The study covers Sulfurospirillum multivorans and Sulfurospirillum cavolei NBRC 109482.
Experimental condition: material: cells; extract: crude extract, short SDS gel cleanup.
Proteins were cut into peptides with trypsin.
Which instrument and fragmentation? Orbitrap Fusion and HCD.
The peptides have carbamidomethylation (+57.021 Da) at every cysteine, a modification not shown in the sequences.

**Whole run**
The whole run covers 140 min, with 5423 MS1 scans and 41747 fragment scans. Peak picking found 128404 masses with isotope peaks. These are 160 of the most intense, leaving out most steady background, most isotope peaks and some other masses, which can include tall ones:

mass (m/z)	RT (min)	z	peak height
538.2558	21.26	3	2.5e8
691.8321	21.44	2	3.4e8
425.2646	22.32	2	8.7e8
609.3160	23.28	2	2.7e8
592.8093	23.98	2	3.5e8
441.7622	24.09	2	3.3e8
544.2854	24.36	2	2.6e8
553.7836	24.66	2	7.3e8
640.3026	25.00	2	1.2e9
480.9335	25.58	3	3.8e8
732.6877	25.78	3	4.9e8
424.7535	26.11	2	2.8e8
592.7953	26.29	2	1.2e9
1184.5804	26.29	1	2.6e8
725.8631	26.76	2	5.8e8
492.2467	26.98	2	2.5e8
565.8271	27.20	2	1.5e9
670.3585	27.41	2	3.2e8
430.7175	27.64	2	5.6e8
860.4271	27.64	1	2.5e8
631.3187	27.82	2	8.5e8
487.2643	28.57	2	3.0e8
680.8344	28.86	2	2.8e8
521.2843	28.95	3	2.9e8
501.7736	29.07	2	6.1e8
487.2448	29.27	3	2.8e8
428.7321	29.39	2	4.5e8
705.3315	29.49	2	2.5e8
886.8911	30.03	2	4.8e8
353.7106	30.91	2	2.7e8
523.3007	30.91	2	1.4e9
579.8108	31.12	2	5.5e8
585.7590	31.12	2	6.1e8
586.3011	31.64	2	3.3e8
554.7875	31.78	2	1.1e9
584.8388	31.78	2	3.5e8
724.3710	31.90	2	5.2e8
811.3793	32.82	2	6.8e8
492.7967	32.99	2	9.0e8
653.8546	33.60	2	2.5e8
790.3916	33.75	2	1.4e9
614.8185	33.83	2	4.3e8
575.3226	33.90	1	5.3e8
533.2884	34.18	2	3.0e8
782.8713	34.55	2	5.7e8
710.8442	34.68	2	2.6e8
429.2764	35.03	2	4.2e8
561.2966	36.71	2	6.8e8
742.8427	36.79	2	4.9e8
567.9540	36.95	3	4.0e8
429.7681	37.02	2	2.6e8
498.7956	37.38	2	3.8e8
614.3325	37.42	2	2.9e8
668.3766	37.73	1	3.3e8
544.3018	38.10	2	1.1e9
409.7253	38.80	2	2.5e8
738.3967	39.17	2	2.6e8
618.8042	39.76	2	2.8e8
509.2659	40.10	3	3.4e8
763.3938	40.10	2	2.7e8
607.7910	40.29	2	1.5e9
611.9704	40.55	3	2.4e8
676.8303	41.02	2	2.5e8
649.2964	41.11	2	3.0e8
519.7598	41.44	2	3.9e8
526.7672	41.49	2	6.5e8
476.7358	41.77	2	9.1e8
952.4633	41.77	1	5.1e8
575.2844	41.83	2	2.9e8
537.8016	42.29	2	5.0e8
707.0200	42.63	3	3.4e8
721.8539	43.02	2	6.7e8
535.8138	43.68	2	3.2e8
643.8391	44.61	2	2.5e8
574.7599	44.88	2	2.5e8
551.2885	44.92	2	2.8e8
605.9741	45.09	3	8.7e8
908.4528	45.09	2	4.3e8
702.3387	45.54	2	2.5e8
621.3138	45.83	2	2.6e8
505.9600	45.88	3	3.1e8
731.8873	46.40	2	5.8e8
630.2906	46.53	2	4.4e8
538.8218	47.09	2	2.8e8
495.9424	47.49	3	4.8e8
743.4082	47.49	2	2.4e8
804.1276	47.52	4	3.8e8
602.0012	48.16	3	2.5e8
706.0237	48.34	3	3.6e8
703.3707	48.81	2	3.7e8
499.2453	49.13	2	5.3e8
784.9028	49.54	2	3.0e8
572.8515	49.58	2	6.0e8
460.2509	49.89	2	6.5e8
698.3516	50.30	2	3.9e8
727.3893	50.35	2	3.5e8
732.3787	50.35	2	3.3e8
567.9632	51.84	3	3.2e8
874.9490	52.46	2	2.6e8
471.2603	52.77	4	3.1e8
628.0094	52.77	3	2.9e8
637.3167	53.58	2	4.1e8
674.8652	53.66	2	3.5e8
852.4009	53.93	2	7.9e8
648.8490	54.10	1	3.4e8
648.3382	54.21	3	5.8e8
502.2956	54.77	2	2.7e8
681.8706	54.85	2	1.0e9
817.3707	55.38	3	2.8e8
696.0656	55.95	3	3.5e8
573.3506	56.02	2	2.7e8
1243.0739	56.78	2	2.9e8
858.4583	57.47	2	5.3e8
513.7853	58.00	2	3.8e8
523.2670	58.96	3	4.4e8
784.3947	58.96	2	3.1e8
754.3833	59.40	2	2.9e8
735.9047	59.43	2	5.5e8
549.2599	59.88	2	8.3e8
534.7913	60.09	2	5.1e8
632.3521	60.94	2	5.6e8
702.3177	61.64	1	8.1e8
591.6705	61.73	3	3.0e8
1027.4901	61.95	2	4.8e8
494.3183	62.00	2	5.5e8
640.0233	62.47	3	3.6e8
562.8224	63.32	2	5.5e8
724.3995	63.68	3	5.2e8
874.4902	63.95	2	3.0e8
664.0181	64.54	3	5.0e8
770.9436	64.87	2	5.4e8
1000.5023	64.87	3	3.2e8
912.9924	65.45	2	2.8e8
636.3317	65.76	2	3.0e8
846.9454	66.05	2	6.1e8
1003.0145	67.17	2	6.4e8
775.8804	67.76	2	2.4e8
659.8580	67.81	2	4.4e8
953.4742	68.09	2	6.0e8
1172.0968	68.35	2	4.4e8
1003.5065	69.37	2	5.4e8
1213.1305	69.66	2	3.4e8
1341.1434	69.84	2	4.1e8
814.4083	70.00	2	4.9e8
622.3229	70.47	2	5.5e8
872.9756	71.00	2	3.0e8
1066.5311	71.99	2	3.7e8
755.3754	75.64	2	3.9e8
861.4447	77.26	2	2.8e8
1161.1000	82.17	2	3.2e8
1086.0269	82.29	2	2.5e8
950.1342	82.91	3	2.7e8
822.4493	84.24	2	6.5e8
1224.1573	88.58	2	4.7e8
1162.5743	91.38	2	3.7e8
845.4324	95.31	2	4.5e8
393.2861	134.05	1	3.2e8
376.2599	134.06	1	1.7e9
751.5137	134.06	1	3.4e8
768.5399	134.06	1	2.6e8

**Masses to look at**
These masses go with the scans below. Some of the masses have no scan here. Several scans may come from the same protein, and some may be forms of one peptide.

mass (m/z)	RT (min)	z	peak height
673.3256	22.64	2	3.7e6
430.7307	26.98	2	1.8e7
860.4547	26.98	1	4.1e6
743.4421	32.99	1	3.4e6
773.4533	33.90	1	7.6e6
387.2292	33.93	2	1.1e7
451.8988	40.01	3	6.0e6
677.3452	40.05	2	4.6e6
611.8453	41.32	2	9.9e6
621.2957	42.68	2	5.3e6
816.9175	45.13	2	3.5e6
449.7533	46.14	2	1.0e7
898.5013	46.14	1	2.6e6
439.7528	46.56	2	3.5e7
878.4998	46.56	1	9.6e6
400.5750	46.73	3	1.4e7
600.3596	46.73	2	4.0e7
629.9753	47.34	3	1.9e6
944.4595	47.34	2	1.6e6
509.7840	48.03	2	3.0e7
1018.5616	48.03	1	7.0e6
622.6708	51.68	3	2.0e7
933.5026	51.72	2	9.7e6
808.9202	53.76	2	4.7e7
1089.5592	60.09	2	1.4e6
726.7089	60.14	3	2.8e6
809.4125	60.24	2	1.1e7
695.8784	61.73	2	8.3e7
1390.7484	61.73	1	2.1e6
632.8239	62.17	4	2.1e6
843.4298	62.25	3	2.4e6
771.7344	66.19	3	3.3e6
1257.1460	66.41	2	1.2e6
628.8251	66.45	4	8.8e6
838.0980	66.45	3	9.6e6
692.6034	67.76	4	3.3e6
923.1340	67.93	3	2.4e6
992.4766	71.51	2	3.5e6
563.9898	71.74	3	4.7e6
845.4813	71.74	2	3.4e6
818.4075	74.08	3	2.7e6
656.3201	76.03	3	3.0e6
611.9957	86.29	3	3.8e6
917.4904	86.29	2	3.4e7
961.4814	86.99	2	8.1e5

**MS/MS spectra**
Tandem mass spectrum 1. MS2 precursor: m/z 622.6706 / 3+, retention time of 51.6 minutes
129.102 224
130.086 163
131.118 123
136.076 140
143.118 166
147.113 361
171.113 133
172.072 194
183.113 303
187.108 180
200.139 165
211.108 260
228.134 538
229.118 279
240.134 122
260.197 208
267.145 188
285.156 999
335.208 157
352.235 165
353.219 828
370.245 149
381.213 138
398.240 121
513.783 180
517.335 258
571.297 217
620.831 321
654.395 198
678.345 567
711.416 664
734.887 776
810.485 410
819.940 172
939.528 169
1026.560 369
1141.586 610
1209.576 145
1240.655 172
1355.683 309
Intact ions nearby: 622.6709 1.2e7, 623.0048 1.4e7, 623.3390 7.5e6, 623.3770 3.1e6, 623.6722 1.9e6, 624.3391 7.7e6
Ranking:
* LNGIIDVDSEVGHGTVIK (confidence 99%)
Source protein: histidine kinase (cheA, A0AA86AL82)
Peaks accounted for: y1 (147.11) | y2 (260.20) | y5 (517.34) | y6 (654.40) | y7 (711.42) | y8 (810.49) | y9 (939.53) | y10 (1026.56) | y10^2+ (513.78) | y11 (1141.59) | y11^2+ (571.30) | y12 (1240.66) | y12^2+ (620.83) | y13 (1355.68) | y13^2+ (678.35) | y14^2+ (734.89) | y16^2+ (819.94) | b2 (228.13) | b3 (285.16) | b4 (398.24) | y1-H2O (129.10) | y1-NH3 (130.09) | b2-NH3 (211.11) | b3-H2O (267.15) | b4-NH3 (381.21) | a2 (200.14) | a4 (370.25) | internal GI-CO (143.12) | internal GI (171.11) | internal NG (172.07) | internal ID (229.12)

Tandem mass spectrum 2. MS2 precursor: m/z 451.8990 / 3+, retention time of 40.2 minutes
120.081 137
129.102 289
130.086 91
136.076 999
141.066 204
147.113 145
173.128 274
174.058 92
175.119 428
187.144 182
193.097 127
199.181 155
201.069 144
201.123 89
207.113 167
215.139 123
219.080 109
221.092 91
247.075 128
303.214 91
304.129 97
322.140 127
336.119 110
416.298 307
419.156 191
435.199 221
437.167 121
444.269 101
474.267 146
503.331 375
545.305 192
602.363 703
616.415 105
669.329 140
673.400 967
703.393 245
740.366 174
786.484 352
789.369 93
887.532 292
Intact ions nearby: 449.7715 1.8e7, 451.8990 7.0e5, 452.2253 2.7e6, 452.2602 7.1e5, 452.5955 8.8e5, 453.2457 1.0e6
Ranking:
* MDGYTLAGEIRK (confidence 99%)
Source protein: histidine kinase (cheA, A0AA86AL82)
Peaks accounted for: y1 (147.11) | y2 (303.21) | y3 (416.30) | y5 (602.36) | y6 (673.40) | y7 (786.48) | y8 (887.53) | y8^2+ (444.27) | b2 (247.08) | y1-H2O (129.10) | y1-NH3 (130.09) | y10-H2O^2+ (545.31) | a2 (219.08) | internal TL-CO (187.14) | internal GY-CO (193.10) | internal TL (215.14) | internal GY (221.09) | internal GYT-H2O (304.13) | internal GYT (322.14) | internal DGY (336.12) | internal DGYT (437.17) | Imm-Y (136.08)

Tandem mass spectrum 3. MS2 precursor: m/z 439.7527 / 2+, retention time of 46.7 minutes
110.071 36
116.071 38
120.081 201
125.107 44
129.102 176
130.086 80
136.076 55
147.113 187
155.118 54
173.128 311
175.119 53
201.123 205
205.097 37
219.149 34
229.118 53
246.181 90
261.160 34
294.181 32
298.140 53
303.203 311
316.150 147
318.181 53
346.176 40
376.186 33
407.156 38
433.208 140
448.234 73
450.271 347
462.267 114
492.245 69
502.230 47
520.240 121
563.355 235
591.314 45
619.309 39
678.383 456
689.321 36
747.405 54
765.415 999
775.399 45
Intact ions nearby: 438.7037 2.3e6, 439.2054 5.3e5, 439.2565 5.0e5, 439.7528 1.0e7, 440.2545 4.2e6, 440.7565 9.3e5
Ranking:
* LSDIFGVK (confidence 99%)
Source protein: histidine kinase (cheA, A0AA86AL82)
Peaks accounted for: y1 (147.11) | y2 (246.18) | y3 (303.20) | y4 (450.27) | y5 (563.36) | y6 (678.38) | y7 (765.42) | b2 (201.12) | b3 (316.15) | y1-H2O (129.10) | y1-NH3 (130.09) | y7-H2O (747.41) | b3-H2O (298.14) | a2 (173.13) | internal FG (205.10) | internal DI (229.12) | internal IF (261.16) | internal IFG (318.18) | internal DIF (376.19) | internal DIFG (433.21) | Imm-F (120.08)

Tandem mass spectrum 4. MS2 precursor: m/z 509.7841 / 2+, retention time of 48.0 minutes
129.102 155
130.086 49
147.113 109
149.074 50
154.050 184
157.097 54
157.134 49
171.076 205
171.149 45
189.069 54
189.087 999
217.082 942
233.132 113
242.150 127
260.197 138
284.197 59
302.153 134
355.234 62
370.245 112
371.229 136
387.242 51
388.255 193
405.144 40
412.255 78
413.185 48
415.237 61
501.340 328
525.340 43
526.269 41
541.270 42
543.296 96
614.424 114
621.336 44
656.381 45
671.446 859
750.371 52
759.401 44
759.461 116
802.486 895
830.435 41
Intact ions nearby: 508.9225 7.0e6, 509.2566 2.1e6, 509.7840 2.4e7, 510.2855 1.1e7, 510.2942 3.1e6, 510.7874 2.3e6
Ranking:
* SEMGLIQLK (confidence 99%)
Source protein: histidine kinase (cheA, A0AA86AL82)
Peaks accounted for: y1 (147.11) | y2 (260.20) | y3 (388.26) | y4 (501.34) | y5 (614.42) | y6 (671.45) | y7 (802.49) | b2 (217.08) | b4 (405.14) | y1-H2O (129.10) | y1-NH3 (130.09) | y3-H2O (370.25) | y3-NH3 (371.23) | a2 (189.09) | internal MG (189.07) | internal IQ (242.15) | internal GLI (284.20) | internal MGL (302.15) | internal LIQ (355.23) | internal GLIQ (412.26) | internal MGLI (415.24)

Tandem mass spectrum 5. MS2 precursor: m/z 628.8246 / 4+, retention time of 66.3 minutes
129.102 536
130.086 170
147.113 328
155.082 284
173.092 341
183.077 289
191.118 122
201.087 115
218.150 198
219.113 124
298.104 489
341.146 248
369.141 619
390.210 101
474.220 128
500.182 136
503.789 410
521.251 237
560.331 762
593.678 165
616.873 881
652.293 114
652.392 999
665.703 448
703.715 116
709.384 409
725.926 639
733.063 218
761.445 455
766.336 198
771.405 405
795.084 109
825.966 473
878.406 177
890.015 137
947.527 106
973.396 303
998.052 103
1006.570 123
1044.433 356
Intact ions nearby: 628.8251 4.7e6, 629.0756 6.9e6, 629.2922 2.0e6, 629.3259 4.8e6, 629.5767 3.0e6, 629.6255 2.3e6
Ranking:
* EADAMTDKEAFALIFRPSLSTAK (confidence 99%)
Source protein: histidine kinase (cheA, A0AA86AL82)
Peaks accounted for: y1 (147.11) | y2 (218.15) | y9 (1006.57) | y9^2+ (503.79) | y10^2+ (560.33) | y11^2+ (616.87) | y12^2+ (652.39) | y13^2+ (725.93) | y14^2+ (761.45) | y15^2+ (825.97) | y16^2+ (890.02) | y16^3+ (593.68) | y17^2+ (947.53) | y18^2+ (998.05) | y18^3+ (665.70) | y19^3+ (709.38) | y20^3+ (733.06) | y21^3+ (771.41) | y22^3+ (795.08) | b2 (201.09) | y1-H2O (129.10) | y1-NH3 (130.09) | b2-H2O (183.08) | b3-H2O (298.10) | b4-H2O (369.14) | b5-H2O (500.18) | b9-H2O (973.40) | b10-H2O (1044.43) | a2 (173.09) | internal AF-CO (191.12) | internal AF (219.11) | internal TDKE (474.22)

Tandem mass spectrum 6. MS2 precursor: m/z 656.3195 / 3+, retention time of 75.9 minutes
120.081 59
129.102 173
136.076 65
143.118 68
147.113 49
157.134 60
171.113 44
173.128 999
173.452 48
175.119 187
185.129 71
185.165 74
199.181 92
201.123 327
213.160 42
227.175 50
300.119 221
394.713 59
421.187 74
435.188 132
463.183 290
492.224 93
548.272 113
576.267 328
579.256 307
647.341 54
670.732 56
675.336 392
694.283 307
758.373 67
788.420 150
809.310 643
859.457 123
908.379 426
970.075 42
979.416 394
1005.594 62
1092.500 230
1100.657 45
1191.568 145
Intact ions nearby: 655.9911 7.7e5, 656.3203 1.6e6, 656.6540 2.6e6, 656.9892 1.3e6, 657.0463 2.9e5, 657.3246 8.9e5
Ranking:
* TVPSDYIVLAVDDSAMDR (confidence 99%)
Source protein: histidine kinase (cheA, A0AA86AL82)
Peaks accounted for: y1 (175.12) | y3 (421.19) | y4 (492.22) | y5 (579.26) | y6 (694.28) | y7 (809.31) | y8 (908.38) | y9 (979.42) | y10 (1092.50) | y11 (1191.57) | b2 (201.12) | b7-H2O (758.37) | a2 (173.13) | internal AV-CO (143.12) | internal LA-CO (157.13) | internal AV (171.11) | internal LA (185.13) | internal IV-CO (185.17) | internal IV (213.16) | internal PSD (300.12) | internal PSDY (463.18) | internal PSDYI (576.27) | internal PSDYIV (675.34) | Imm-Y (136.08)

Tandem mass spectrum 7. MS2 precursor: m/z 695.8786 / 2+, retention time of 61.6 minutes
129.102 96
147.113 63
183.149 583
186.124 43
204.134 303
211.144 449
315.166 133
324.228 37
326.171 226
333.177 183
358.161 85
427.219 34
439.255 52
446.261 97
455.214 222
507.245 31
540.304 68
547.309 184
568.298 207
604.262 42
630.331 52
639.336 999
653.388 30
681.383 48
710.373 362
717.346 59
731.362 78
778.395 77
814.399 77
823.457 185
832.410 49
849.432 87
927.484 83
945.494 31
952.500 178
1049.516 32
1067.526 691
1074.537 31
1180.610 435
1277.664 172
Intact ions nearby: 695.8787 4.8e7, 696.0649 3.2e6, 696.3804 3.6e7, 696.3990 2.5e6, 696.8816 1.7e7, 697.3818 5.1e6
Ranking:
* IPLDEIYTIEGK (confidence 99%)
Source protein: histidine kinase (cheA, A0AA86AL82)
Peaks accounted for: y1 (147.11) | y2 (204.13) | y3 (333.18) | y4 (446.26) | y5 (547.31) | y6 (710.37) | y7 (823.46) | y8 (952.50) | y9 (1067.53) | y10 (1180.61) | y11 (1277.66) | y11^2+ (639.34) | b2 (211.14) | b3 (324.23) | b4 (439.26) | b5 (568.30) | b6 (681.38) | b8 (945.49) | y1-H2O (129.10) | y2-H2O (186.12) | y3-H2O (315.17) | y9-H2O (1049.52) | y11-H2O^2+ (630.33) | b8-H2O (927.48) | a2 (183.15) | a5 (540.30) | a6 (653.39) | internal PLD (326.17) | internal LDE (358.16) | internal PLDE (455.21) | internal EIYT (507.25) | internal PLDEIY (731.36)

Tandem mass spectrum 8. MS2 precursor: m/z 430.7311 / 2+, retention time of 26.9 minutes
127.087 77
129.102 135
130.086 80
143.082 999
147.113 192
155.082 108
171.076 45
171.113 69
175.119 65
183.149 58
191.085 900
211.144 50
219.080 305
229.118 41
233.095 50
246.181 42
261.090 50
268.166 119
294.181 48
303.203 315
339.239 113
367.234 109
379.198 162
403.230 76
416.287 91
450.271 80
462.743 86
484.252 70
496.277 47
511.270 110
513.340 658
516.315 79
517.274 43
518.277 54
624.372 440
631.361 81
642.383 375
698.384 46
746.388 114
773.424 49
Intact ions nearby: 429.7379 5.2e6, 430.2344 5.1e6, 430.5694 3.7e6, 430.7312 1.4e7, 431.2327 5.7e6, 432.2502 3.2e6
Ranking:
* SMEPIGVK (confidence 99%)
Source protein: histidine kinase (cheA, A0AA86AL82)
Peaks accounted for: y1 (147.11) | y2 (246.18) | y3 (303.20) | y4 (416.29) | y5 (513.34) | y6 (642.38) | y7 (773.42) | b2 (219.08) | y1-H2O (129.10) | y1-NH3 (130.09) | y6-H2O (624.37) | a2 (191.09) | internal IG (171.11) | internal PI-CO (183.15) | internal PI (211.14) | internal ME-CO (233.10) | internal ME (261.09) | internal PIG (268.17) | internal PIGV (367.23)

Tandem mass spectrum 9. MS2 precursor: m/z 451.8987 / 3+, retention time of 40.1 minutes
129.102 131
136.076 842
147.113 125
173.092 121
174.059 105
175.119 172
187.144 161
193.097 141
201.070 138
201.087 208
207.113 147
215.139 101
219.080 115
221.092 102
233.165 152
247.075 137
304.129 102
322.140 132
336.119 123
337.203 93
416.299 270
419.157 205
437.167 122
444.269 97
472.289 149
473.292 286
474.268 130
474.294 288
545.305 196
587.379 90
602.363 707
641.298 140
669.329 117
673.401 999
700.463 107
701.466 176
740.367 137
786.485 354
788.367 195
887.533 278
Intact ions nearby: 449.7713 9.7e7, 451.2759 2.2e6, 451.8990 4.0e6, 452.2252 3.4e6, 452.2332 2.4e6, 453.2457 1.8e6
The same precursor as scan 2 and at about the same time. Shared peaks include scan 2's b2, y1, y3, y5, y6, y7, y8 and y8^2+.
Ranking:
* MDGYTLAGEIRK (confidence 99%)
Source protein: histidine kinase (cheA, A0AA86AL82)
Peaks accounted for: y1 (147.11) | y3 (416.30) | y5 (602.36) | y6 (673.40) | y6^2+ (337.20) | y7 (786.49) | y8 (887.53) | y8^2+ (444.27) | b2 (247.08) | y1-H2O (129.10) | y10-H2O^2+ (545.31) | a2 (219.08) | internal TL-CO (187.14) | internal GY-CO (193.10) | internal TL (215.14) | internal GY (221.09) | internal GYT-H2O (304.13) | internal GYT (322.14) | internal DGY (336.12) | internal DGYT (437.17) | Imm-Y (136.08)

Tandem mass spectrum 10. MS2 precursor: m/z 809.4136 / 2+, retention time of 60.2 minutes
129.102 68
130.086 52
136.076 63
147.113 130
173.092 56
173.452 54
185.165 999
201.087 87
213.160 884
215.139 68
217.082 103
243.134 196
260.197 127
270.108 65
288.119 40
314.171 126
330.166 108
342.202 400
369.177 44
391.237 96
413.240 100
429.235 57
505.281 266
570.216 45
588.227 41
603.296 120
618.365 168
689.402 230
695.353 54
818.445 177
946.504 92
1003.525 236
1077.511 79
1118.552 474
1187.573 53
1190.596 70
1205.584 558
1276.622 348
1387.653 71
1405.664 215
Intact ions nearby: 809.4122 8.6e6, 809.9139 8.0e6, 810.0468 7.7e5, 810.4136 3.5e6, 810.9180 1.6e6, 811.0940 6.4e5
Ranking:
* VLEASN[+0.9840]GQEALNMLK (confidence 50%)
* VIEASN[+0.9840]GQEALNMLK (confidence 50%)
Source protein: histidine kinase (cheA, A0AA86AL82)
Fragments explained for the first candidate: y1 (147.11) | y2 (260.20) | y3 (391.24) | y4 (505.28) | y5 (618.37) | y6 (689.40) | y7 (818.45) | y8 (946.50) | y9 (1003.53) | y10 (1118.55) | y11 (1205.58) | y11^2+ (603.30) | y12 (1276.62) | y13 (1405.66) | b2 (213.16) | b3 (342.20) | b4 (413.24) | y1-H2O (129.10) | y1-NH3 (130.09) | y11-H2O (1187.57) | y13-H2O (1387.65) | a2 (185.17) | internal EA-CO (173.09) | internal EA (201.09) | internal LE-CO (215.14) | internal LE (243.13) | internal EAS-H2O (270.11) | internal EAS (288.12) | internal LEA (314.17)

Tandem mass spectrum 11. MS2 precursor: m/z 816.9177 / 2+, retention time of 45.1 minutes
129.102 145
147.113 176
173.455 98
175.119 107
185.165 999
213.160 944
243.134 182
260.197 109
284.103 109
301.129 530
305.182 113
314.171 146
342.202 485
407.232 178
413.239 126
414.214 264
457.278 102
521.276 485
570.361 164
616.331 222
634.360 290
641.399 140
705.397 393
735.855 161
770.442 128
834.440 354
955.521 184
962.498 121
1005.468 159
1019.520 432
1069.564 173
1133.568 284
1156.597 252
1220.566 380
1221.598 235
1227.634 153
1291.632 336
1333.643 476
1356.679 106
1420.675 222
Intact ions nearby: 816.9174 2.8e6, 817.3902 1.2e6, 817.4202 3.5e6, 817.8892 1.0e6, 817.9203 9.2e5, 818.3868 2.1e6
Ranking:
* VLEASNGQEALNM[+15.9949]LK (confidence 50%)
* VIEASNGQEALNM[+15.9949]LK (confidence 50%)
Source protein: histidine kinase (cheA, A0AA86AL82)
Fragments explained for the first candidate: y1 (147.11) | y2 (260.20) | y3 (407.23) | y4 (521.28) | y5 (634.36) | y6 (705.40) | y7 (834.44) | y8 (962.50) | y9 (1019.52) | y10 (1133.57) | y12 (1291.63) | y13 (1420.68) | b2 (213.16) | b3 (342.20) | b4 (413.24) | y1-H2O (129.10) | y4-CH4SO (457.28) | y5-CH4SO (570.36) | y6-CH4SO (641.40) | y7-CH4SO (770.44) | y9-CH4SO (955.52) | y10-CH4SO (1069.56) | y11-CH4SO (1156.60) | y12-CH4SO (1227.63) | y13-CH4SO (1356.68) | a2 (185.17) | internal LE (243.13) | internal LEA (314.17)

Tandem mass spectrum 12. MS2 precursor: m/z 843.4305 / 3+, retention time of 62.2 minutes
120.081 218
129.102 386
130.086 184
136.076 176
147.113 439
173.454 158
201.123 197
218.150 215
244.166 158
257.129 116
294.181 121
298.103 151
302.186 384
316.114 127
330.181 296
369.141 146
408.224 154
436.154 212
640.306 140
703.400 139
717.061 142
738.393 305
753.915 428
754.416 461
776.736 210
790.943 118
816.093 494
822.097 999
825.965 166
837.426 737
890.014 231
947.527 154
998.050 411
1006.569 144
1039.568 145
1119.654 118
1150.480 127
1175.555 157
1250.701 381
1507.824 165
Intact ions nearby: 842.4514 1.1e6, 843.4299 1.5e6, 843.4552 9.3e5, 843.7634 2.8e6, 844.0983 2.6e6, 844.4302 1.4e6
Compared with scan 5, the neutral mass is about 16.00 Da heavier. Shared peaks include that scan's y1, y2, y9, y15^2+, y16^2+, y17^2+ and y18^2+. Moved by the same mass, divided by the ion's charge: scan 5's y20^3+ to 738.39, y21^3+ to 776.74.
Ranking:
* EADAM[+15.9949]TDKEAFALIFRPSLSTAK (confidence 90%)
Source protein: histidine kinase (cheA, A0AA86AL82)
Peaks accounted for: y1 (147.11) | y2 (218.15) | y7 (703.40) | y9 (1006.57) | y10 (1119.65) | y15^2+ (825.97) | y16^2+ (890.01) | y17^2+ (947.53) | y18^2+ (998.05) | y20^3+ (738.39) | y21^3+ (776.74) | b3 (316.11) | y1-H2O (129.10) | y1-NH3 (130.09) | y2-NH3 (201.12) | b3-H2O (298.10) | b4-H2O (369.14) | p-CH4SO^3+ (822.10) | p-H2O^3+ (837.43) | Imm-F (120.08)

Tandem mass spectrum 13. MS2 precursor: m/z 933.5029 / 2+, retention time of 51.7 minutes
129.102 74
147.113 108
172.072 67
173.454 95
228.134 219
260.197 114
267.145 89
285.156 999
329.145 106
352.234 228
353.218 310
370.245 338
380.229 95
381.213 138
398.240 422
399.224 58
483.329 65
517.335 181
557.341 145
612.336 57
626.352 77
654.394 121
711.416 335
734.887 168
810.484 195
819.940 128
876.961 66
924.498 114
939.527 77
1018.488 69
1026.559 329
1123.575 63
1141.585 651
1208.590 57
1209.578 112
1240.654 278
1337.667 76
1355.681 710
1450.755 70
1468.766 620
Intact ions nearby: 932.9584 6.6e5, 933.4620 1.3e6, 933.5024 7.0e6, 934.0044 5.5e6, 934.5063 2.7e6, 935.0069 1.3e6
The same neutral mass as scan 1, in a different charge state and at about the same time. The peaks in common include scan 1's y8, y9, y10, y11, y12, y13, y14^2+ and y16^2+.
Ranking:
* LNGIIDVDSEVGHGTVIK (confidence 99%)
Source protein: histidine kinase (cheA, A0AA86AL82)
Peaks accounted for: y1 (147.11) | y2 (260.20) | y5 (517.34) | y6 (654.39) | y7 (711.42) | y8 (810.48) | y9 (939.53) | y10 (1026.56) | y11 (1141.59) | y12 (1240.65) | y13 (1355.68) | y14 (1468.77) | y14^2+ (734.89) | y16^2+ (819.94) | y17^2+ (876.96) | b2 (228.13) | b3 (285.16) | b4 (398.24) | b6 (626.35) | y1-H2O (129.10) | y11-H2O (1123.58) | y13-H2O (1337.67) | y14-H2O (1450.76) | b3-H2O (267.15) | b4-H2O (380.23) | b4-NH3 (381.21) | a4 (370.25) | p-H2O^2+ (924.50) | internal NG (172.07) | internal GIID (399.22)

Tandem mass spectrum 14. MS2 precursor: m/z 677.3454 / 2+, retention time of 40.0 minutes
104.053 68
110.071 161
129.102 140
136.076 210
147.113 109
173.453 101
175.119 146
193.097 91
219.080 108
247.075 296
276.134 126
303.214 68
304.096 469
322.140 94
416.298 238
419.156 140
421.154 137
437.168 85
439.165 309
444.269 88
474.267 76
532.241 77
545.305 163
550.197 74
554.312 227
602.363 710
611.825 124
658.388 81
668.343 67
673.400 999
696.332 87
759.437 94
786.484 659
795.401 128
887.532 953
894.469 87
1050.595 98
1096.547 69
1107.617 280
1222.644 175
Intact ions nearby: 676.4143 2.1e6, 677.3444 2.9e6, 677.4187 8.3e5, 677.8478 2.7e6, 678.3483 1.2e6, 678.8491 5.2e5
The same neutral mass as scan 2, in a different charge state and at about the same time. Shared peaks include scan 2's y1, y2, y3, y5, y6, y7, y8 and y8^2+.
Ranking:
* MDGYTLAGEIRK (confidence 99%)
Source protein: histidine kinase (cheA, A0AA86AL82)
Peaks accounted for: y1 (147.11) | y2 (303.21) | y3 (416.30) | y5 (602.36) | y6 (673.40) | y7 (786.48) | y8 (887.53) | y8^2+ (444.27) | y9 (1050.60) | y10 (1107.62) | y10^2+ (554.31) | y11 (1222.64) | y11^2+ (611.83) | b2 (247.08) | b3 (304.10) | y1-H2O (129.10) | y10-H2O^2+ (545.31) | b5-H2O (550.20) | a2 (219.08) | p-H2O^2+ (668.34) | internal GYT (322.14) | internal DGYT (437.17) | Imm-M (104.05) | Imm-Y (136.08)

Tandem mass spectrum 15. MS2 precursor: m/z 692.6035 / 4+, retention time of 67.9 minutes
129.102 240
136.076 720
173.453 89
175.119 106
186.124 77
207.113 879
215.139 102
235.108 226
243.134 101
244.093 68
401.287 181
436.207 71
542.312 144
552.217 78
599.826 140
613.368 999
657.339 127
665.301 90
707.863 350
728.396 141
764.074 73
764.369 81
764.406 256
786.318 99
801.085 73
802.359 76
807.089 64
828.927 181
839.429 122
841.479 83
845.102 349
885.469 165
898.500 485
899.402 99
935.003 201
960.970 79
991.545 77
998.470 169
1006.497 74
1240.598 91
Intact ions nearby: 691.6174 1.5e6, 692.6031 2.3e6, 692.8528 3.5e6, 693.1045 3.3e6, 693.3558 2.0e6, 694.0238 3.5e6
Ranking:
* AYNEGNHIVIEITDDGKGLDPDLLR (confidence 99%)
Source protein: histidine kinase (cheA, A0AA86AL82)
Peaks accounted for: y1 (175.12) | y3 (401.29) | y5 (613.37) | y6 (728.40) | y7 (841.48) | y8 (898.50) | y10^2+ (542.31) | y11^2+ (599.83) | y12^2+ (657.34) | y13^2+ (707.86) | y14^2+ (764.41) | y15^2+ (828.93) | y16^2+ (885.47) | y17^2+ (935.00) | y18^2+ (991.55) | y21^3+ (764.07) | y22^3+ (807.09) | y23^3+ (845.10) | b2 (235.11) | b7 (786.32) | b8 (899.40) | b9 (998.47) | b11 (1240.60) | a2 (207.11) | internal GK (186.12) | internal IT (215.14) | internal IE (243.13) | internal NE (244.09) | Imm-Y (136.08)

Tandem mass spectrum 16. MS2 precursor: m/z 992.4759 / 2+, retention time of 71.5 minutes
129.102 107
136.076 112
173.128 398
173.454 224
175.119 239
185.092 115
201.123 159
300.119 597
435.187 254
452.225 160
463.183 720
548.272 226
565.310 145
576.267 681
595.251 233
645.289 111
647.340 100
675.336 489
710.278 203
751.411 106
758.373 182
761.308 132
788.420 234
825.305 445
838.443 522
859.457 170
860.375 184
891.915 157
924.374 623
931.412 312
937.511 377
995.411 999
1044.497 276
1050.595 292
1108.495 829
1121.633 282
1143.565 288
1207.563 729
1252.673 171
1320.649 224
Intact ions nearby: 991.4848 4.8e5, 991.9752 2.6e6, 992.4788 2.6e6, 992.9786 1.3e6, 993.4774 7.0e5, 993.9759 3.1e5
Ranking:
* TVPSDYIVLAVDDSAM[+15.9949]DR with an M+1 precursor (confidence 99%)
Source protein: histidine kinase (cheA, A0AA86AL82)
Peaks accounted for: y1 (175.12) | y5 (595.25) | y6 (710.28) | y7 (825.31) | y8 (924.37) | y9 (995.41) | y10 (1108.50) | y11 (1207.56) | y12 (1320.65) | y16^2+ (891.92) | b2 (201.12) | y7-CH4SO (761.31) | y8-CH4SO (860.38) | y9-CH4SO (931.41) | y10-CH4SO (1044.50) | y11-CH4SO (1143.57) | b6-H2O (645.29) | b7-H2O (758.37) | a2 (173.13) | internal PS (185.09) | internal PSD (300.12) | internal PSDY (463.18) | internal PSDYI (576.27) | internal PSDYIV (675.34) | Imm-Y (136.08)

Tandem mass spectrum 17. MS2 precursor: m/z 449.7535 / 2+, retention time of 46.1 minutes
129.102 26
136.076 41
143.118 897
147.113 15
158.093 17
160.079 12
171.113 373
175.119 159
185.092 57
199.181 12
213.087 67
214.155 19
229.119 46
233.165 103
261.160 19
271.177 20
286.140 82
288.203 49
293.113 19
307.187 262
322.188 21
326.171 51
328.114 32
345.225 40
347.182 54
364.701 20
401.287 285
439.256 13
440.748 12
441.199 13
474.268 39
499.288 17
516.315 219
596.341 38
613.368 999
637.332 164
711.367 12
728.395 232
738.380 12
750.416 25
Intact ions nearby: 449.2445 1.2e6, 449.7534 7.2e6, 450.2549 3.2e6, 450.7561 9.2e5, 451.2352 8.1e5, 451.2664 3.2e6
Compared with scan 15, this peptide measures about 1868.89 Da lighter. Shared peaks include scan 15's y1, y3, y5 and y6.
Ranking:
* GLDPDLLR (confidence 99%)
Source protein: histidine kinase (cheA, A0AA86AL82)
Peaks accounted for: y1 (175.12) | y2 (288.20) | y3 (401.29) | y4 (516.32) | y5 (613.37) | y5^2+ (307.19) | y6 (728.40) | y6^2+ (364.70) | b2 (171.11) | b3 (286.14) | y1-NH3 (158.09) | y2-NH3 (271.18) | y4-NH3 (499.29) | y5-NH3 (596.34) | y6-NH3 (711.37) | a2 (143.12) | p-H2O^2+ (440.75) | internal DP-CO (185.09) | internal DP (213.09) | internal LD (229.12) | internal LDP (326.17) | internal DPD (328.11) | internal PDLL (439.26) | internal LDPD (441.20)

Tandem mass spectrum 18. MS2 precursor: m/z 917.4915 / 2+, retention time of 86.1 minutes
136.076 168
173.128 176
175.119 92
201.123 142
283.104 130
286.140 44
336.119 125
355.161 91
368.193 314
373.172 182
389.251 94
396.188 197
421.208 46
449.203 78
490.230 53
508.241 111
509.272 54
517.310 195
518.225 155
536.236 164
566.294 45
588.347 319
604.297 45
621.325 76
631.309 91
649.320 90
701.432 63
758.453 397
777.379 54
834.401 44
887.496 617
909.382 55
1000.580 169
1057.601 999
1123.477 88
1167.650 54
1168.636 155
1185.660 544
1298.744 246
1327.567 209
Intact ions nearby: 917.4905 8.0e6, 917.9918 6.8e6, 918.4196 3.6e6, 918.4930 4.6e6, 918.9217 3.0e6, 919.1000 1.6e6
Ranking:
* SLGDYLQGIEGIAGATIR (confidence 99%)
Source protein: histidine kinase (cheA, A0AA86AL82)
Peaks accounted for: y1 (175.12) | y3 (389.25) | y5 (517.31) | y6 (588.35) | y7 (701.43) | y8 (758.45) | y9 (887.50) | y10 (1000.58) | y11 (1057.60) | y12 (1185.66) | y13 (1298.74) | b2 (201.12) | b4 (373.17) | b5 (536.24) | b6 (649.32) | b7 (777.38) | b8 (834.40) | y12-H2O (1167.65) | y12-NH3 (1168.64) | b4-H2O (355.16) | b5-H2O (518.23) | b6-H2O (631.31) | a2 (173.13) | a5 (508.24) | a6 (621.33) | internal LGD (286.14) | internal GDY (336.12) | internal LGDY (449.20) | Imm-Y (136.08)

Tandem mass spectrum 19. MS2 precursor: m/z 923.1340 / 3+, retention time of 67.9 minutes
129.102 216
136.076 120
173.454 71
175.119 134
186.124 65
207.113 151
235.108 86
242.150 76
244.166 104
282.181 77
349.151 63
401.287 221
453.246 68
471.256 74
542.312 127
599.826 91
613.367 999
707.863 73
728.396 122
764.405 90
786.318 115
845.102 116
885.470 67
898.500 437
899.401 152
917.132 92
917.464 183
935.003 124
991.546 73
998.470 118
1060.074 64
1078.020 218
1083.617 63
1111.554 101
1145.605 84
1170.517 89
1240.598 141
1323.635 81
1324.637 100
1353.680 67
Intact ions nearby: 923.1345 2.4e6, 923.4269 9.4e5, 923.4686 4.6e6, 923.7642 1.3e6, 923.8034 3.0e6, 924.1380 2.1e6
The same neutral mass as scan 15, in a different charge state and at about the same time. The peaks in common include that scan's y10^2+, y11^2+, y13^2+, y14^2+, y16^2+, y17^2+, y18^2+ and y23^3+.
Ranking:
* AYNEGNHIVIEITDDGKGLDPDLLR (confidence 99%)
Source protein: histidine kinase (cheA, A0AA86AL82)
Peaks accounted for: y1 (175.12) | y3 (401.29) | y5 (613.37) | y6 (728.40) | y8 (898.50) | y10 (1083.62) | y10^2+ (542.31) | y11^2+ (599.83) | y13^2+ (707.86) | y14^2+ (764.41) | y16^2+ (885.47) | y17^2+ (935.00) | y18^2+ (991.55) | y19^2+ (1060.07) | y21^2+ (1145.61) | y23^3+ (845.10) | b2 (235.11) | b3 (349.15) | b7 (786.32) | b8 (899.40) | b9 (998.47) | b10 (1111.55) | b11 (1240.60) | b12 (1353.68) | b20^2+ (1078.02) | a2 (207.11) | p-H2O^3+ (917.13) | p-NH3^3+ (917.46) | internal GK (186.12) | Imm-Y (136.08)

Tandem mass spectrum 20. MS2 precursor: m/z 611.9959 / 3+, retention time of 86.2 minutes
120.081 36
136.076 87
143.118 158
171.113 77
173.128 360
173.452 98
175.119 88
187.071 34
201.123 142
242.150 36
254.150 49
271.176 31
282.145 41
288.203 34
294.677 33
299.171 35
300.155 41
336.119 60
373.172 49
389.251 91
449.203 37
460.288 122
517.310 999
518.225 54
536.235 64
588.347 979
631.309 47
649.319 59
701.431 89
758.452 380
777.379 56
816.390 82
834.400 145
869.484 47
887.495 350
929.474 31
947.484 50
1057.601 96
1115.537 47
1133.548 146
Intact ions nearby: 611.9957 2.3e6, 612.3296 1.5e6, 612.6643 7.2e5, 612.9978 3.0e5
Same neutral mass as scan 18, at another charge and at about the same time. Shared peaks include that scan's y1, y3, y5, y6, y7, y8, y9 and y11.
Ranking:
* SLGDYLQGIEGIAGATIR (confidence 99%)
Source protein: histidine kinase (cheA, A0AA86AL82)
Peaks accounted for: y1 (175.12) | y2 (288.20) | y3 (389.25) | y4 (460.29) | y5 (517.31) | y6 (588.35) | y6^2+ (294.68) | y7 (701.43) | y8 (758.45) | y9 (887.50) | y11 (1057.60) | b2 (201.12) | b4 (373.17) | b5 (536.24) | b6 (649.32) | b7 (777.38) | b8 (834.40) | b9 (947.48) | b11 (1133.55) | y2-NH3 (271.18) | y9-H2O (869.48) | b5-H2O (518.23) | b6-H2O (631.31) | b8-H2O (816.39) | b9-H2O (929.47) | b11-H2O (1115.54) | a2 (173.13) | internal LG-CO (143.12) | internal LG (171.11) | internal EG (187.07) | internal LQ (242.15) | internal GIE-H2O (282.15) | internal LQG (299.17) | internal GIE (300.16) | internal GDY (336.12) | internal LGDY (449.20) | Imm-Y (136.08)

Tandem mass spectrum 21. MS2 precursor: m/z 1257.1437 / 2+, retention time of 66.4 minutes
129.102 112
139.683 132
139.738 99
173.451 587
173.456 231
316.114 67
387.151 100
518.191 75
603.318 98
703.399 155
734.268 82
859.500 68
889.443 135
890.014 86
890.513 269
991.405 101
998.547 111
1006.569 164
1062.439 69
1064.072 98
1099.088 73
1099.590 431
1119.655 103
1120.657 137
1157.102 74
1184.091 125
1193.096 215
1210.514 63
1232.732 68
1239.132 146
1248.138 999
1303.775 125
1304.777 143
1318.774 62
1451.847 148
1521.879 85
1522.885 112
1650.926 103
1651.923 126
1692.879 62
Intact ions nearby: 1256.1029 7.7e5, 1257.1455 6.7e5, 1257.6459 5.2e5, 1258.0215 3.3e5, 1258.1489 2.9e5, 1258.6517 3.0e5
Ranking:
* EADAMTDKEAFALIFRPSLSTAK with an M+1 precursor (confidence 99%)
Source protein: histidine kinase (cheA, A0AA86AL82)
Peaks accounted for: y7 (703.40) | y8 (859.50) | y9 (1006.57) | y10 (1119.66) | y11 (1232.73) | y12 (1303.78) | y14 (1521.88) | y15 (1650.93) | y16^2+ (890.01) | y20^2+ (1099.09) | b3 (316.11) | b4 (387.15) | b5 (518.19) | b7 (734.27) | b9 (991.41) | b10 (1062.44) | y1-H2O (129.10) | p-NH3^2+ (1248.14) | y16^2+ 13C (890.51) | y20^2+ 13C (1099.59) | y10 13C (1120.66) | y12 13C (1304.78) | y14 13C (1522.89) | y15 13C (1651.92)

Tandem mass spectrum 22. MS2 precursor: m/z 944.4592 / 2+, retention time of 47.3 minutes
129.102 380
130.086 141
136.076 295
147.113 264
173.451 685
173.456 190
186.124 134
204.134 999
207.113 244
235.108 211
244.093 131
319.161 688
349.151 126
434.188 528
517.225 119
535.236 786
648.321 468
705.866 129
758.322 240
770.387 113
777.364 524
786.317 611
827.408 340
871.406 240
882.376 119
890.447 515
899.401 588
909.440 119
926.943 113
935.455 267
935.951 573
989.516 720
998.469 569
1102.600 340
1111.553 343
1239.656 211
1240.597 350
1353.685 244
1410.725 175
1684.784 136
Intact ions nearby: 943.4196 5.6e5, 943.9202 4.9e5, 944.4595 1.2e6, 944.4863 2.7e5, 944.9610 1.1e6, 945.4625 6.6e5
Relative to scan 19, this peptide measures about 879.48 Da lighter. Recurring here: scan 19's b2, b3, b7, b8, b9, b10, b11 and b12. Shifted by that mass, divided by the ion's charge: that scan's y10 to 204.13 (y2 here), y21^2+ to 705.87 (y13^2+ here).
Ranking:
* AYNEGNHIVIEITDDGK (confidence 99%)
Source protein: histidine kinase (cheA, A0AA86AL82)
Peaks accounted for: y1 (147.11) | y2 (204.13) | y3 (319.16) | y4 (434.19) | y5 (535.24) | y6 (648.32) | y7 (777.36) | y8 (890.45) | y9 (989.52) | y10 (1102.60) | y11 (1239.66) | y13 (1410.73) | y13^2+ (705.87) | y14^2+ (770.39) | y15^2+ (827.41) | b2 (235.11) | b3 (349.15) | b7 (786.32) | b8 (899.40) | b9 (998.47) | b10 (1111.55) | b11 (1240.60) | b12 (1353.69) | b15 (1684.78) | b16^2+ (871.41) | y1-H2O (129.10) | y1-NH3 (130.09) | y2-H2O (186.12) | y5-H2O (517.23) | b8-NH3 (882.38) | a2 (207.11) | a7 (758.32) | p-H2O^2+ (935.46) | p-NH3^2+ (935.95) | internal NE (244.09) | Imm-Y (136.08)

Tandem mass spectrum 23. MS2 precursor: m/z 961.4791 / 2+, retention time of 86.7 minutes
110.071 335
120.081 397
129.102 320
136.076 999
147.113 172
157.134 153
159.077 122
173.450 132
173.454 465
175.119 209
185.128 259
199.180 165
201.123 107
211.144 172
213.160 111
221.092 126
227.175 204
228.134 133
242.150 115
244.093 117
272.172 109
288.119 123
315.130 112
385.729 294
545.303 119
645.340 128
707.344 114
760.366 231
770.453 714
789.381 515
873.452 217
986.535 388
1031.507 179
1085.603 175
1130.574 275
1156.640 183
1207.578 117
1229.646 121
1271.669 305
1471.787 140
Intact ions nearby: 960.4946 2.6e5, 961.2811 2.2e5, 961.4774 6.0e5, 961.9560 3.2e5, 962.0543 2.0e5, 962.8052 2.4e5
Ranking:
* SAEYSIDAVLIDIEMPR (confidence 99%)
Source protein: histidine kinase (cheA, A0AA86AL82)
Peaks accounted for: y1 (175.12) | y2 (272.17) | y5 (645.34) | y6 (760.37) | y7 (873.45) | y8 (986.54) | y9 (1085.60) | y10 (1156.64) | y11 (1271.67) | y13 (1471.79) | b2 (159.08) | b3 (288.12) | b10-H2O (1031.51) | Imm-Y (136.08)

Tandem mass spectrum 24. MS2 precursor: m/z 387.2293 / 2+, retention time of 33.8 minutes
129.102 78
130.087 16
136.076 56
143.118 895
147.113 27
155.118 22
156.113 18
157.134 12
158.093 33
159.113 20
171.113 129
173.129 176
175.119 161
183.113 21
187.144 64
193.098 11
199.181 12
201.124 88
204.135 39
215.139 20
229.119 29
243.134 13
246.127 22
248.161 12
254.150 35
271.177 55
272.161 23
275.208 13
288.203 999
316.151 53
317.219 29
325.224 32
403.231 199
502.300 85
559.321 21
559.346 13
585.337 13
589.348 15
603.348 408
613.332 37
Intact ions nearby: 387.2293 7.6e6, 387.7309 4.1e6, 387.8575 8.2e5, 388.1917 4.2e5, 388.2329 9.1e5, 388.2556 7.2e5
Ranking:
* GITVDIR (confidence 99%)
Source protein: histidine kinase (cheA, A0AA86AL82)
Peaks accounted for: y1 (175.12) | y2 (288.20) | y3 (403.23) | y4 (502.30) | y5 (603.35) | b2 (171.11) | b3 (272.16) | y1-NH3 (158.09) | y2-NH3 (271.18) | y5-H2O (585.34) | b3-H2O (254.15) | a2 (143.12) | internal TV-CO (173.13) | internal TV-H2O (183.11) | internal IT-CO (187.14) | internal TV (201.12) | internal IT (215.14) | internal DI (229.12) | internal TVD (316.15)

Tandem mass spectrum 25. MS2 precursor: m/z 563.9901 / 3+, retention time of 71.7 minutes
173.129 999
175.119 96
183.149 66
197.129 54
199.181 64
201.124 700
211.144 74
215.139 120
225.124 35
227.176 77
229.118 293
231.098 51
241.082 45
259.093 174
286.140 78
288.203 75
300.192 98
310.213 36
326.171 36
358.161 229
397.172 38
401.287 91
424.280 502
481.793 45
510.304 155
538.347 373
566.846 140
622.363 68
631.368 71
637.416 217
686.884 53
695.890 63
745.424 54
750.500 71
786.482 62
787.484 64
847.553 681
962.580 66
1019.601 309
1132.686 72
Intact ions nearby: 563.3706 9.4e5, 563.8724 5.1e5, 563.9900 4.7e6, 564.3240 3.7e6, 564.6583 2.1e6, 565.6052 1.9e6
Ranking:
* SIVEEIGDPLVHIIR (confidence 99%)
Source protein: histidine kinase (cheA, A0AA86AL82)
Peaks accounted for: y1 (175.12) | y2 (288.20) | y3 (401.29) | y4 (538.35) | y5 (637.42) | y6 (750.50) | y7 (847.55) | y7^2+ (424.28) | y8 (962.58) | y8^2+ (481.79) | y9 (1019.60) | y9^2+ (510.30) | y10 (1132.69) | y10^2+ (566.85) | y11^2+ (631.37) | y12^2+ (695.89) | y13^2+ (745.42) | b2 (201.12) | b3 (300.19) | y11-H2O^2+ (622.36) | y12-H2O^2+ (686.88) | a2 (173.13) | internal PL-CO (183.15) | internal II-CO (199.18) | internal PL (211.14) | internal II (227.18) | internal VE (229.12) | internal EE-CO (231.10) | internal EE-H2O (241.08) | internal EE (259.09) | internal IGD (286.14) | internal PLV (310.21) | internal DPL (326.17) | internal VEE (358.16)

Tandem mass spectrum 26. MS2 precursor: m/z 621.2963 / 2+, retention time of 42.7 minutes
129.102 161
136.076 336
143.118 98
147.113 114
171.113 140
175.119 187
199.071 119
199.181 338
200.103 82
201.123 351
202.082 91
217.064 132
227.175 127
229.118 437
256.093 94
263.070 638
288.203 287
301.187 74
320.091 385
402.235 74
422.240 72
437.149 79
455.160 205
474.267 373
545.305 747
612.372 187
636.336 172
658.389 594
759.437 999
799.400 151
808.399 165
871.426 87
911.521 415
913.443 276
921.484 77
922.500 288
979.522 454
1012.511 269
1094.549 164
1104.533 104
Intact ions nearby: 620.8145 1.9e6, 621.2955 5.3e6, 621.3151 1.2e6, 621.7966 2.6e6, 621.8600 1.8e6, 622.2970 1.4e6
Ranking:
* M[+15.9949]DGYTLAGEIR (confidence 99%)
Source protein: histidine kinase (cheA, A0AA86AL82)
Peaks accounted for: y1 (175.12) | y2 (288.20) | y4 (474.27) | y5 (545.31) | y6 (658.39) | y7 (759.44) | y8 (922.50) | y9 (979.52) | y10 (1094.55) | b2 (263.07) | b3 (320.09) | b2-CH4SO (199.07) | b3-CH4SO (256.09) | Imm-Y (136.08)
Likely also present: VEVNYSFTGPK, charge 2, m/z 620.81; its peaks: y1 (147.11) | b2 (229.12) | y3 (301.19) | y4 (402.24) | y6 (636.34) | y7 (799.40) | y8 (913.44) | y9 (1012.51)

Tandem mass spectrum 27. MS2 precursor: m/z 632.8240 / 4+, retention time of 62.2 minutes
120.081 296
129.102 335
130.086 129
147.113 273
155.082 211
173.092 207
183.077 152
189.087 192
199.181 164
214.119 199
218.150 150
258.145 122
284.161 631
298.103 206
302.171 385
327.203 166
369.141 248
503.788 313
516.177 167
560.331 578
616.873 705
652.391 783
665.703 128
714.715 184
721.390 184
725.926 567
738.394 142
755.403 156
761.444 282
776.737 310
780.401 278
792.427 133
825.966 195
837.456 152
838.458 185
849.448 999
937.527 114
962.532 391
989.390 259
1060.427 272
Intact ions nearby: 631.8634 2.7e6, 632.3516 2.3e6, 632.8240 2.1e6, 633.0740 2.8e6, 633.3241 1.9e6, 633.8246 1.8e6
Same neutral mass as scan 12, at another charge and at about the same time. Recurring here: scan 12's y1, y2, y15^2+, y20^3+ and y21^3+.
Ranking:
* EADAM[+15.9949]TDKEAFALIFRPSLSTAK (confidence 99%)
Source protein: histidine kinase (cheA, A0AA86AL82)
Peaks accounted for: y1 (147.11) | y2 (218.15) | y9^2+ (503.79) | y10^2+ (560.33) | y11^2+ (616.87) | y12^2+ (652.39) | y13^2+ (725.93) | y14^2+ (761.44) | y15^2+ (825.97) | y18^3+ (665.70) | y19^3+ (714.72) | y20^3+ (738.39) | y21^3+ (776.74) | y1-H2O (129.10) | y1-NH3 (130.09) | y3-NH3 (302.17) | b2-H2O (183.08) | b3-H2O (298.10) | b4-H2O (369.14) | b5-H2O (516.18) | b9-H2O (989.39) | b10-H2O (1060.43) | a2 (173.09) | internal KE (258.15) | Imm-F (120.08)
Likely also present: TSLLGAFQAVEK, charge 2, m/z 632.35; its peaks: b2 (189.09) | y6 (721.39) | y7 (792.43) | y8 (849.45) | y9 (962.53)

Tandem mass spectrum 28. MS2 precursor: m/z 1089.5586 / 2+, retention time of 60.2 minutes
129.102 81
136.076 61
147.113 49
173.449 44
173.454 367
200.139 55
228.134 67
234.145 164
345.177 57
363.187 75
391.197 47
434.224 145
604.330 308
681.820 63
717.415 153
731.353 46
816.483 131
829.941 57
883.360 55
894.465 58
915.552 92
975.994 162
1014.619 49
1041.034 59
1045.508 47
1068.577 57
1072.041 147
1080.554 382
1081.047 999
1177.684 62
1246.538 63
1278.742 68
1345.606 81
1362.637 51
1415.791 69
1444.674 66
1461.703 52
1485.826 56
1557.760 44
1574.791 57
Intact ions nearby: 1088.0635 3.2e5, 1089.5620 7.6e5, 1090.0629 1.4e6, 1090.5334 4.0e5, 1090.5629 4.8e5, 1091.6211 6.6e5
Ranking:
* QVYEGGEHTYVVVIGLAESK (confidence 99%)
Source protein: histidine kinase (cheA, A0AA86AL82)
Peaks accounted for: y1 (147.11) | y2 (234.15) | y3 (363.19) | y4 (434.22) | y6 (604.33) | y7 (717.42) | y8 (816.48) | y9 (915.55) | y10 (1014.62) | y11 (1177.68) | y12 (1278.74) | y13 (1415.79) | y16^2+ (829.94) | y17^2+ (894.47) | y18^2+ (975.99) | b2 (228.13) | b3 (391.20) | b12 (1362.64) | b12^2+ (681.82) | b13 (1461.70) | b13^2+ (731.35) | b14 (1574.79) | y1-H2O (129.10) | y3-H2O (345.18) | b8-NH3 (883.36) | b11-NH3 (1246.54) | b12-NH3 (1345.61) | b13-NH3 (1444.67) | b14-NH3 (1557.76) | a2 (200.14) | p-H2O^2+ (1080.55) | p-NH3^2+ (1081.05) | Imm-Y (136.08)

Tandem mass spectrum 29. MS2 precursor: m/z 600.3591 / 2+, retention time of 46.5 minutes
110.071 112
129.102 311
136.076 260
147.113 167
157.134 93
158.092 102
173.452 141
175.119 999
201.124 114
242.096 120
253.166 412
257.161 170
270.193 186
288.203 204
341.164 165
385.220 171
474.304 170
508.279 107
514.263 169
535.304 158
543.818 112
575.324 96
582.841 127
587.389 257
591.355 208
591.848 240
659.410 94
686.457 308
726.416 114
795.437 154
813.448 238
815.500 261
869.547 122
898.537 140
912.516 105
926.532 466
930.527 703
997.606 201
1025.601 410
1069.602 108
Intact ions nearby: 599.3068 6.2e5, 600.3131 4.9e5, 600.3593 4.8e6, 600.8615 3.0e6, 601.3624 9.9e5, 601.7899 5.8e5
Ranking:
* LRDEVLSLVR (confidence 99%)
Source protein: histidine kinase (cheA, A0AA86AL82)
Peaks accounted for: y1 (175.12) | y4 (474.30) | y5 (587.39) | y6 (686.46) | y7 (815.50) | y8 (930.53) | y9^2+ (543.82) | b2 (270.19) | b3 (385.22) | b4 (514.26) | b6 (726.42) | b7 (813.45) | b8 (926.53) | b9 (1025.60) | y1-NH3 (158.09) | y2-NH3 (257.16) | y8-H2O (912.52) | y9-NH3 (1069.60) | y9-NH3^2+ (535.30) | b2-NH3 (253.17) | b7-H2O (795.44) | a8 (898.54) | a9 (997.61) | p-H2O^2+ (591.36) | p-NH3^2+ (591.85) | internal LS (201.12)

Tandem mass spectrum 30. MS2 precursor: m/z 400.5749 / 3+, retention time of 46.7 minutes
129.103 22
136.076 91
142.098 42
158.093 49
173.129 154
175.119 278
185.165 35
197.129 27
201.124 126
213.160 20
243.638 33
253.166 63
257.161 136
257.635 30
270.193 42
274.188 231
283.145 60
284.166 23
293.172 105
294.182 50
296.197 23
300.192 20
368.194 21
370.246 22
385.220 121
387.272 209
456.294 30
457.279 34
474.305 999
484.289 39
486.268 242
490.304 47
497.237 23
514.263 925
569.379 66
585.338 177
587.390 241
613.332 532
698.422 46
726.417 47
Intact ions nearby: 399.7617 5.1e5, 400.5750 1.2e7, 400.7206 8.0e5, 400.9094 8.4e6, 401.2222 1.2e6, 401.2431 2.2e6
Same neutral mass as scan 29, at another charge and at about the same time. Recurring here: that scan's b2, b3, b4, b6, y1, y4 and y5.
Ranking:
* LRDEVLSLVR (confidence 99%)
Source protein: histidine kinase (cheA, A0AA86AL82)
Peaks accounted for: y1 (175.12) | y2 (274.19) | y3 (387.27) | y4 (474.31) | y5 (587.39) | b2 (270.19) | b3 (385.22) | b4 (514.26) | b4^2+ (257.64) | b5 (613.33) | b6 (726.42) | y1-NH3 (158.09) | y2-NH3 (257.16) | y3-NH3 (370.25) | y4-H2O (456.29) | y4-NH3 (457.28) | y5-H2O (569.38) | b2-NH3 (253.17) | b3-NH3 (368.19) | b4-NH3 (497.24) | a4 (486.27) | a5 (585.34) | a6 (698.42) | internal LS-CO (173.13) | internal VL-CO (185.17) | internal LS (201.12) | internal VL (213.16) | internal VLS (300.19)

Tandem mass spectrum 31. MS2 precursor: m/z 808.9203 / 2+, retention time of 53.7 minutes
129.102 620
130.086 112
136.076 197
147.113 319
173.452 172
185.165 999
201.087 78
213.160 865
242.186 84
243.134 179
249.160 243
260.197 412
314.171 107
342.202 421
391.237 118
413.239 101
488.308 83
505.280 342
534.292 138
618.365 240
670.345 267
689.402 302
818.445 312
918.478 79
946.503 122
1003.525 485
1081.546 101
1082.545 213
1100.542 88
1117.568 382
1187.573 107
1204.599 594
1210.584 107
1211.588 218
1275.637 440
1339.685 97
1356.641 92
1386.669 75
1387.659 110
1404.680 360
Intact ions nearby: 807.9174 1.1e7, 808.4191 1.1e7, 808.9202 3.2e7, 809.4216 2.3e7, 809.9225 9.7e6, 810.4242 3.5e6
Ranking:
* VLEASNGQEALNMLK (confidence 50%)
* VIEASNGQEALNMLK (confidence 50%)
Source protein: histidine kinase (cheA, A0AA86AL82)
Fragments explained for the first candidate: y1 (147.11) | y2 (260.20) | y3 (391.24) | y4 (505.28) | y5 (618.37) | y6 (689.40) | y7 (818.45) | y8 (946.50) | y9 (1003.53) | y10 (1117.57) | y11 (1204.60) | y12 (1275.64) | y13 (1404.68) | b2 (213.16) | b3 (342.20) | b4 (413.24) | y1-H2O (129.10) | y1-NH3 (130.09) | y2-H2O (242.19) | y10-NH3 (1100.54) | y11-NH3 (1187.57) | y13-H2O (1386.67) | y13-NH3 (1387.66) | a2 (185.17) | internal EA (201.09) | internal LE (243.13) | internal LEA (314.17)

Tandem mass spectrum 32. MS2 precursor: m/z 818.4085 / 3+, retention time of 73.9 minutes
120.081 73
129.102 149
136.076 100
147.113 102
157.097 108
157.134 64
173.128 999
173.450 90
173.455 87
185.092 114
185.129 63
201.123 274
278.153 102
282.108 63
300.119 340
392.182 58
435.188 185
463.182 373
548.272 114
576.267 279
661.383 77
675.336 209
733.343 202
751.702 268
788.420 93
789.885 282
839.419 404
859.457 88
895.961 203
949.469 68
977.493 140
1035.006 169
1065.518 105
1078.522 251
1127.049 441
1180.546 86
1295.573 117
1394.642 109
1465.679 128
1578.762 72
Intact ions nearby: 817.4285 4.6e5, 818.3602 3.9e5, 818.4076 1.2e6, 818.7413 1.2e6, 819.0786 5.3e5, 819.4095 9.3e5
Relative to scan 6, this peptide measures about 486.27 Da heavier. Recurring here: that scan's b2. Shifted by that mass: that scan's y1 to 661.38 (y5 here), y5 to 1065.52 (y9 here), y6 to 1180.55 (y10 here), y7 to 1295.57 (y11 here), y8 to 1394.64 (y12 here).
Ranking:
* TVPSDYIVLAVDDSAMDRNIMK (confidence 99%)
Source protein: histidine kinase (cheA, A0AA86AL82)
Peaks accounted for: y1 (147.11) | y2 (278.15) | y5 (661.38) | y9 (1065.52) | y10 (1180.55) | y11 (1295.57) | y12 (1394.64) | y13 (1465.68) | y13^2+ (733.34) | y14 (1578.76) | y14^2+ (789.89) | y15^2+ (839.42) | y16^2+ (895.96) | y17^2+ (977.49) | y18^2+ (1035.01) | y19^2+ (1078.52) | y20^2+ (1127.05) | y20^3+ (751.70) | b2 (201.12) | y1-H2O (129.10) | a2 (173.13) | internal PS-CO (157.10) | internal LA-CO (157.13) | internal PS (185.09) | internal LA (185.13) | internal PSD-H2O (282.11) | internal PSD (300.12) | internal DYI (392.18) | internal PSDY (463.18) | internal PSDYI (576.27) | internal PSDYIV (675.34) | Imm-Y (136.08)

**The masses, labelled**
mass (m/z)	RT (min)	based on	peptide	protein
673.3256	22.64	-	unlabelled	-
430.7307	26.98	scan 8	SMEPIGVK	cheA
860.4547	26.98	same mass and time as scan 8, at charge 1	SMEPIGVK	cheA
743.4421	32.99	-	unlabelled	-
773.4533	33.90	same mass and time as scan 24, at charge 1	GITVDIR	cheA
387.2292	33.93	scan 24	GITVDIR	cheA
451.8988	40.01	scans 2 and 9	MDGYTLAGEIRK	cheA
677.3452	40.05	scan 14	MDGYTLAGEIRK	cheA
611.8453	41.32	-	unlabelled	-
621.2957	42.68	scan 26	M[+15.9949]DGYTLAGEIR	cheA
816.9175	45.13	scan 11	VLEASNGQEALNM[+15.9949]LK (I or L uncertain)	cheA
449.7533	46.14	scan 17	GLDPDLLR	cheA
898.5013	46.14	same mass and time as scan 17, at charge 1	GLDPDLLR	cheA
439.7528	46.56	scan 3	LSDIFGVK	cheA
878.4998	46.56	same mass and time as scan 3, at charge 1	LSDIFGVK	cheA
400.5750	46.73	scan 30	LRDEVLSLVR	cheA
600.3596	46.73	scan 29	LRDEVLSLVR	cheA
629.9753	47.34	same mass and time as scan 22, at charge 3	AYNEGNHIVIEITDDGK	cheA
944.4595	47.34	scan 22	AYNEGNHIVIEITDDGK	cheA
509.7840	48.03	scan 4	SEMGLIQLK	cheA
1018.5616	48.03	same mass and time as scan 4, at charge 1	SEMGLIQLK	cheA
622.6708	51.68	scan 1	LNGIIDVDSEVGHGTVIK	cheA
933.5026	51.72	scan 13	LNGIIDVDSEVGHGTVIK	cheA
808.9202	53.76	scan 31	VLEASNGQEALNMLK (I or L uncertain)	cheA
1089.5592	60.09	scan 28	QVYEGGEHTYVVVIGLAESK	cheA
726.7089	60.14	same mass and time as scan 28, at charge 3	QVYEGGEHTYVVVIGLAESK	cheA
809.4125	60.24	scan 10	VLEASN[+0.9840]GQEALNMLK (I or L uncertain)	cheA
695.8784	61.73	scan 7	IPLDEIYTIEGK	cheA
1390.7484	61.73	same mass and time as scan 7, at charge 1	IPLDEIYTIEGK	cheA
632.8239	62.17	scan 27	EADAM[+15.9949]TDKEAFALIFRPSLSTAK	cheA
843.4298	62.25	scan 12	EADAM[+15.9949]TDKEAFALIFRPSLSTAK	cheA
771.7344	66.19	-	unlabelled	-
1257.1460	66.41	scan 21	EADAMTDKEAFALIFRPSLSTAK with an M+1 precursor	cheA
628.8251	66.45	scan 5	EADAMTDKEAFALIFRPSLSTAK	cheA
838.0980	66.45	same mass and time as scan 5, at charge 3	EADAMTDKEAFALIFRPSLSTAK	cheA
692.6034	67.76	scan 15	AYNEGNHIVIEITDDGKGLDPDLLR	cheA
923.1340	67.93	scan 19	AYNEGNHIVIEITDDGKGLDPDLLR	cheA
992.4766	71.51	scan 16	TVPSDYIVLAVDDSAM[+15.9949]DR with an M+1 precursor	cheA
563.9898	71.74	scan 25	SIVEEIGDPLVHIIR	cheA
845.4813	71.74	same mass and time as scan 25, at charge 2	SIVEEIGDPLVHIIR	cheA
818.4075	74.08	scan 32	TVPSDYIVLAVDDSAMDRNIMK	cheA
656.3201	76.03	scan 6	TVPSDYIVLAVDDSAMDR	cheA
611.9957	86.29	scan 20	SLGDYLQGIEGIAGATIR	cheA
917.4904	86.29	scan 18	SLGDYLQGIEGIAGATIR	cheA
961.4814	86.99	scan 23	SAEYSIDAVLIDIEMPR	cheA

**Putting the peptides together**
- Scans 1, 2, 3, 4, 5, 6, 7, 8, 9, 10, 11, 12, 13, 14, 15, 16, 17, 18, 19, 20, 21, 22, 23, 24, 25, 26, 27, 28, 29, 30, 31 and 32: 20 peptides of histidine kinase (cheA, A0AA86AL82). These scans cover residues 352-366, 385-418, 431-453, 475-492, 527-538, 543-580, 598-615, 635-641, 652-673 and 675-726 of its 778 residues.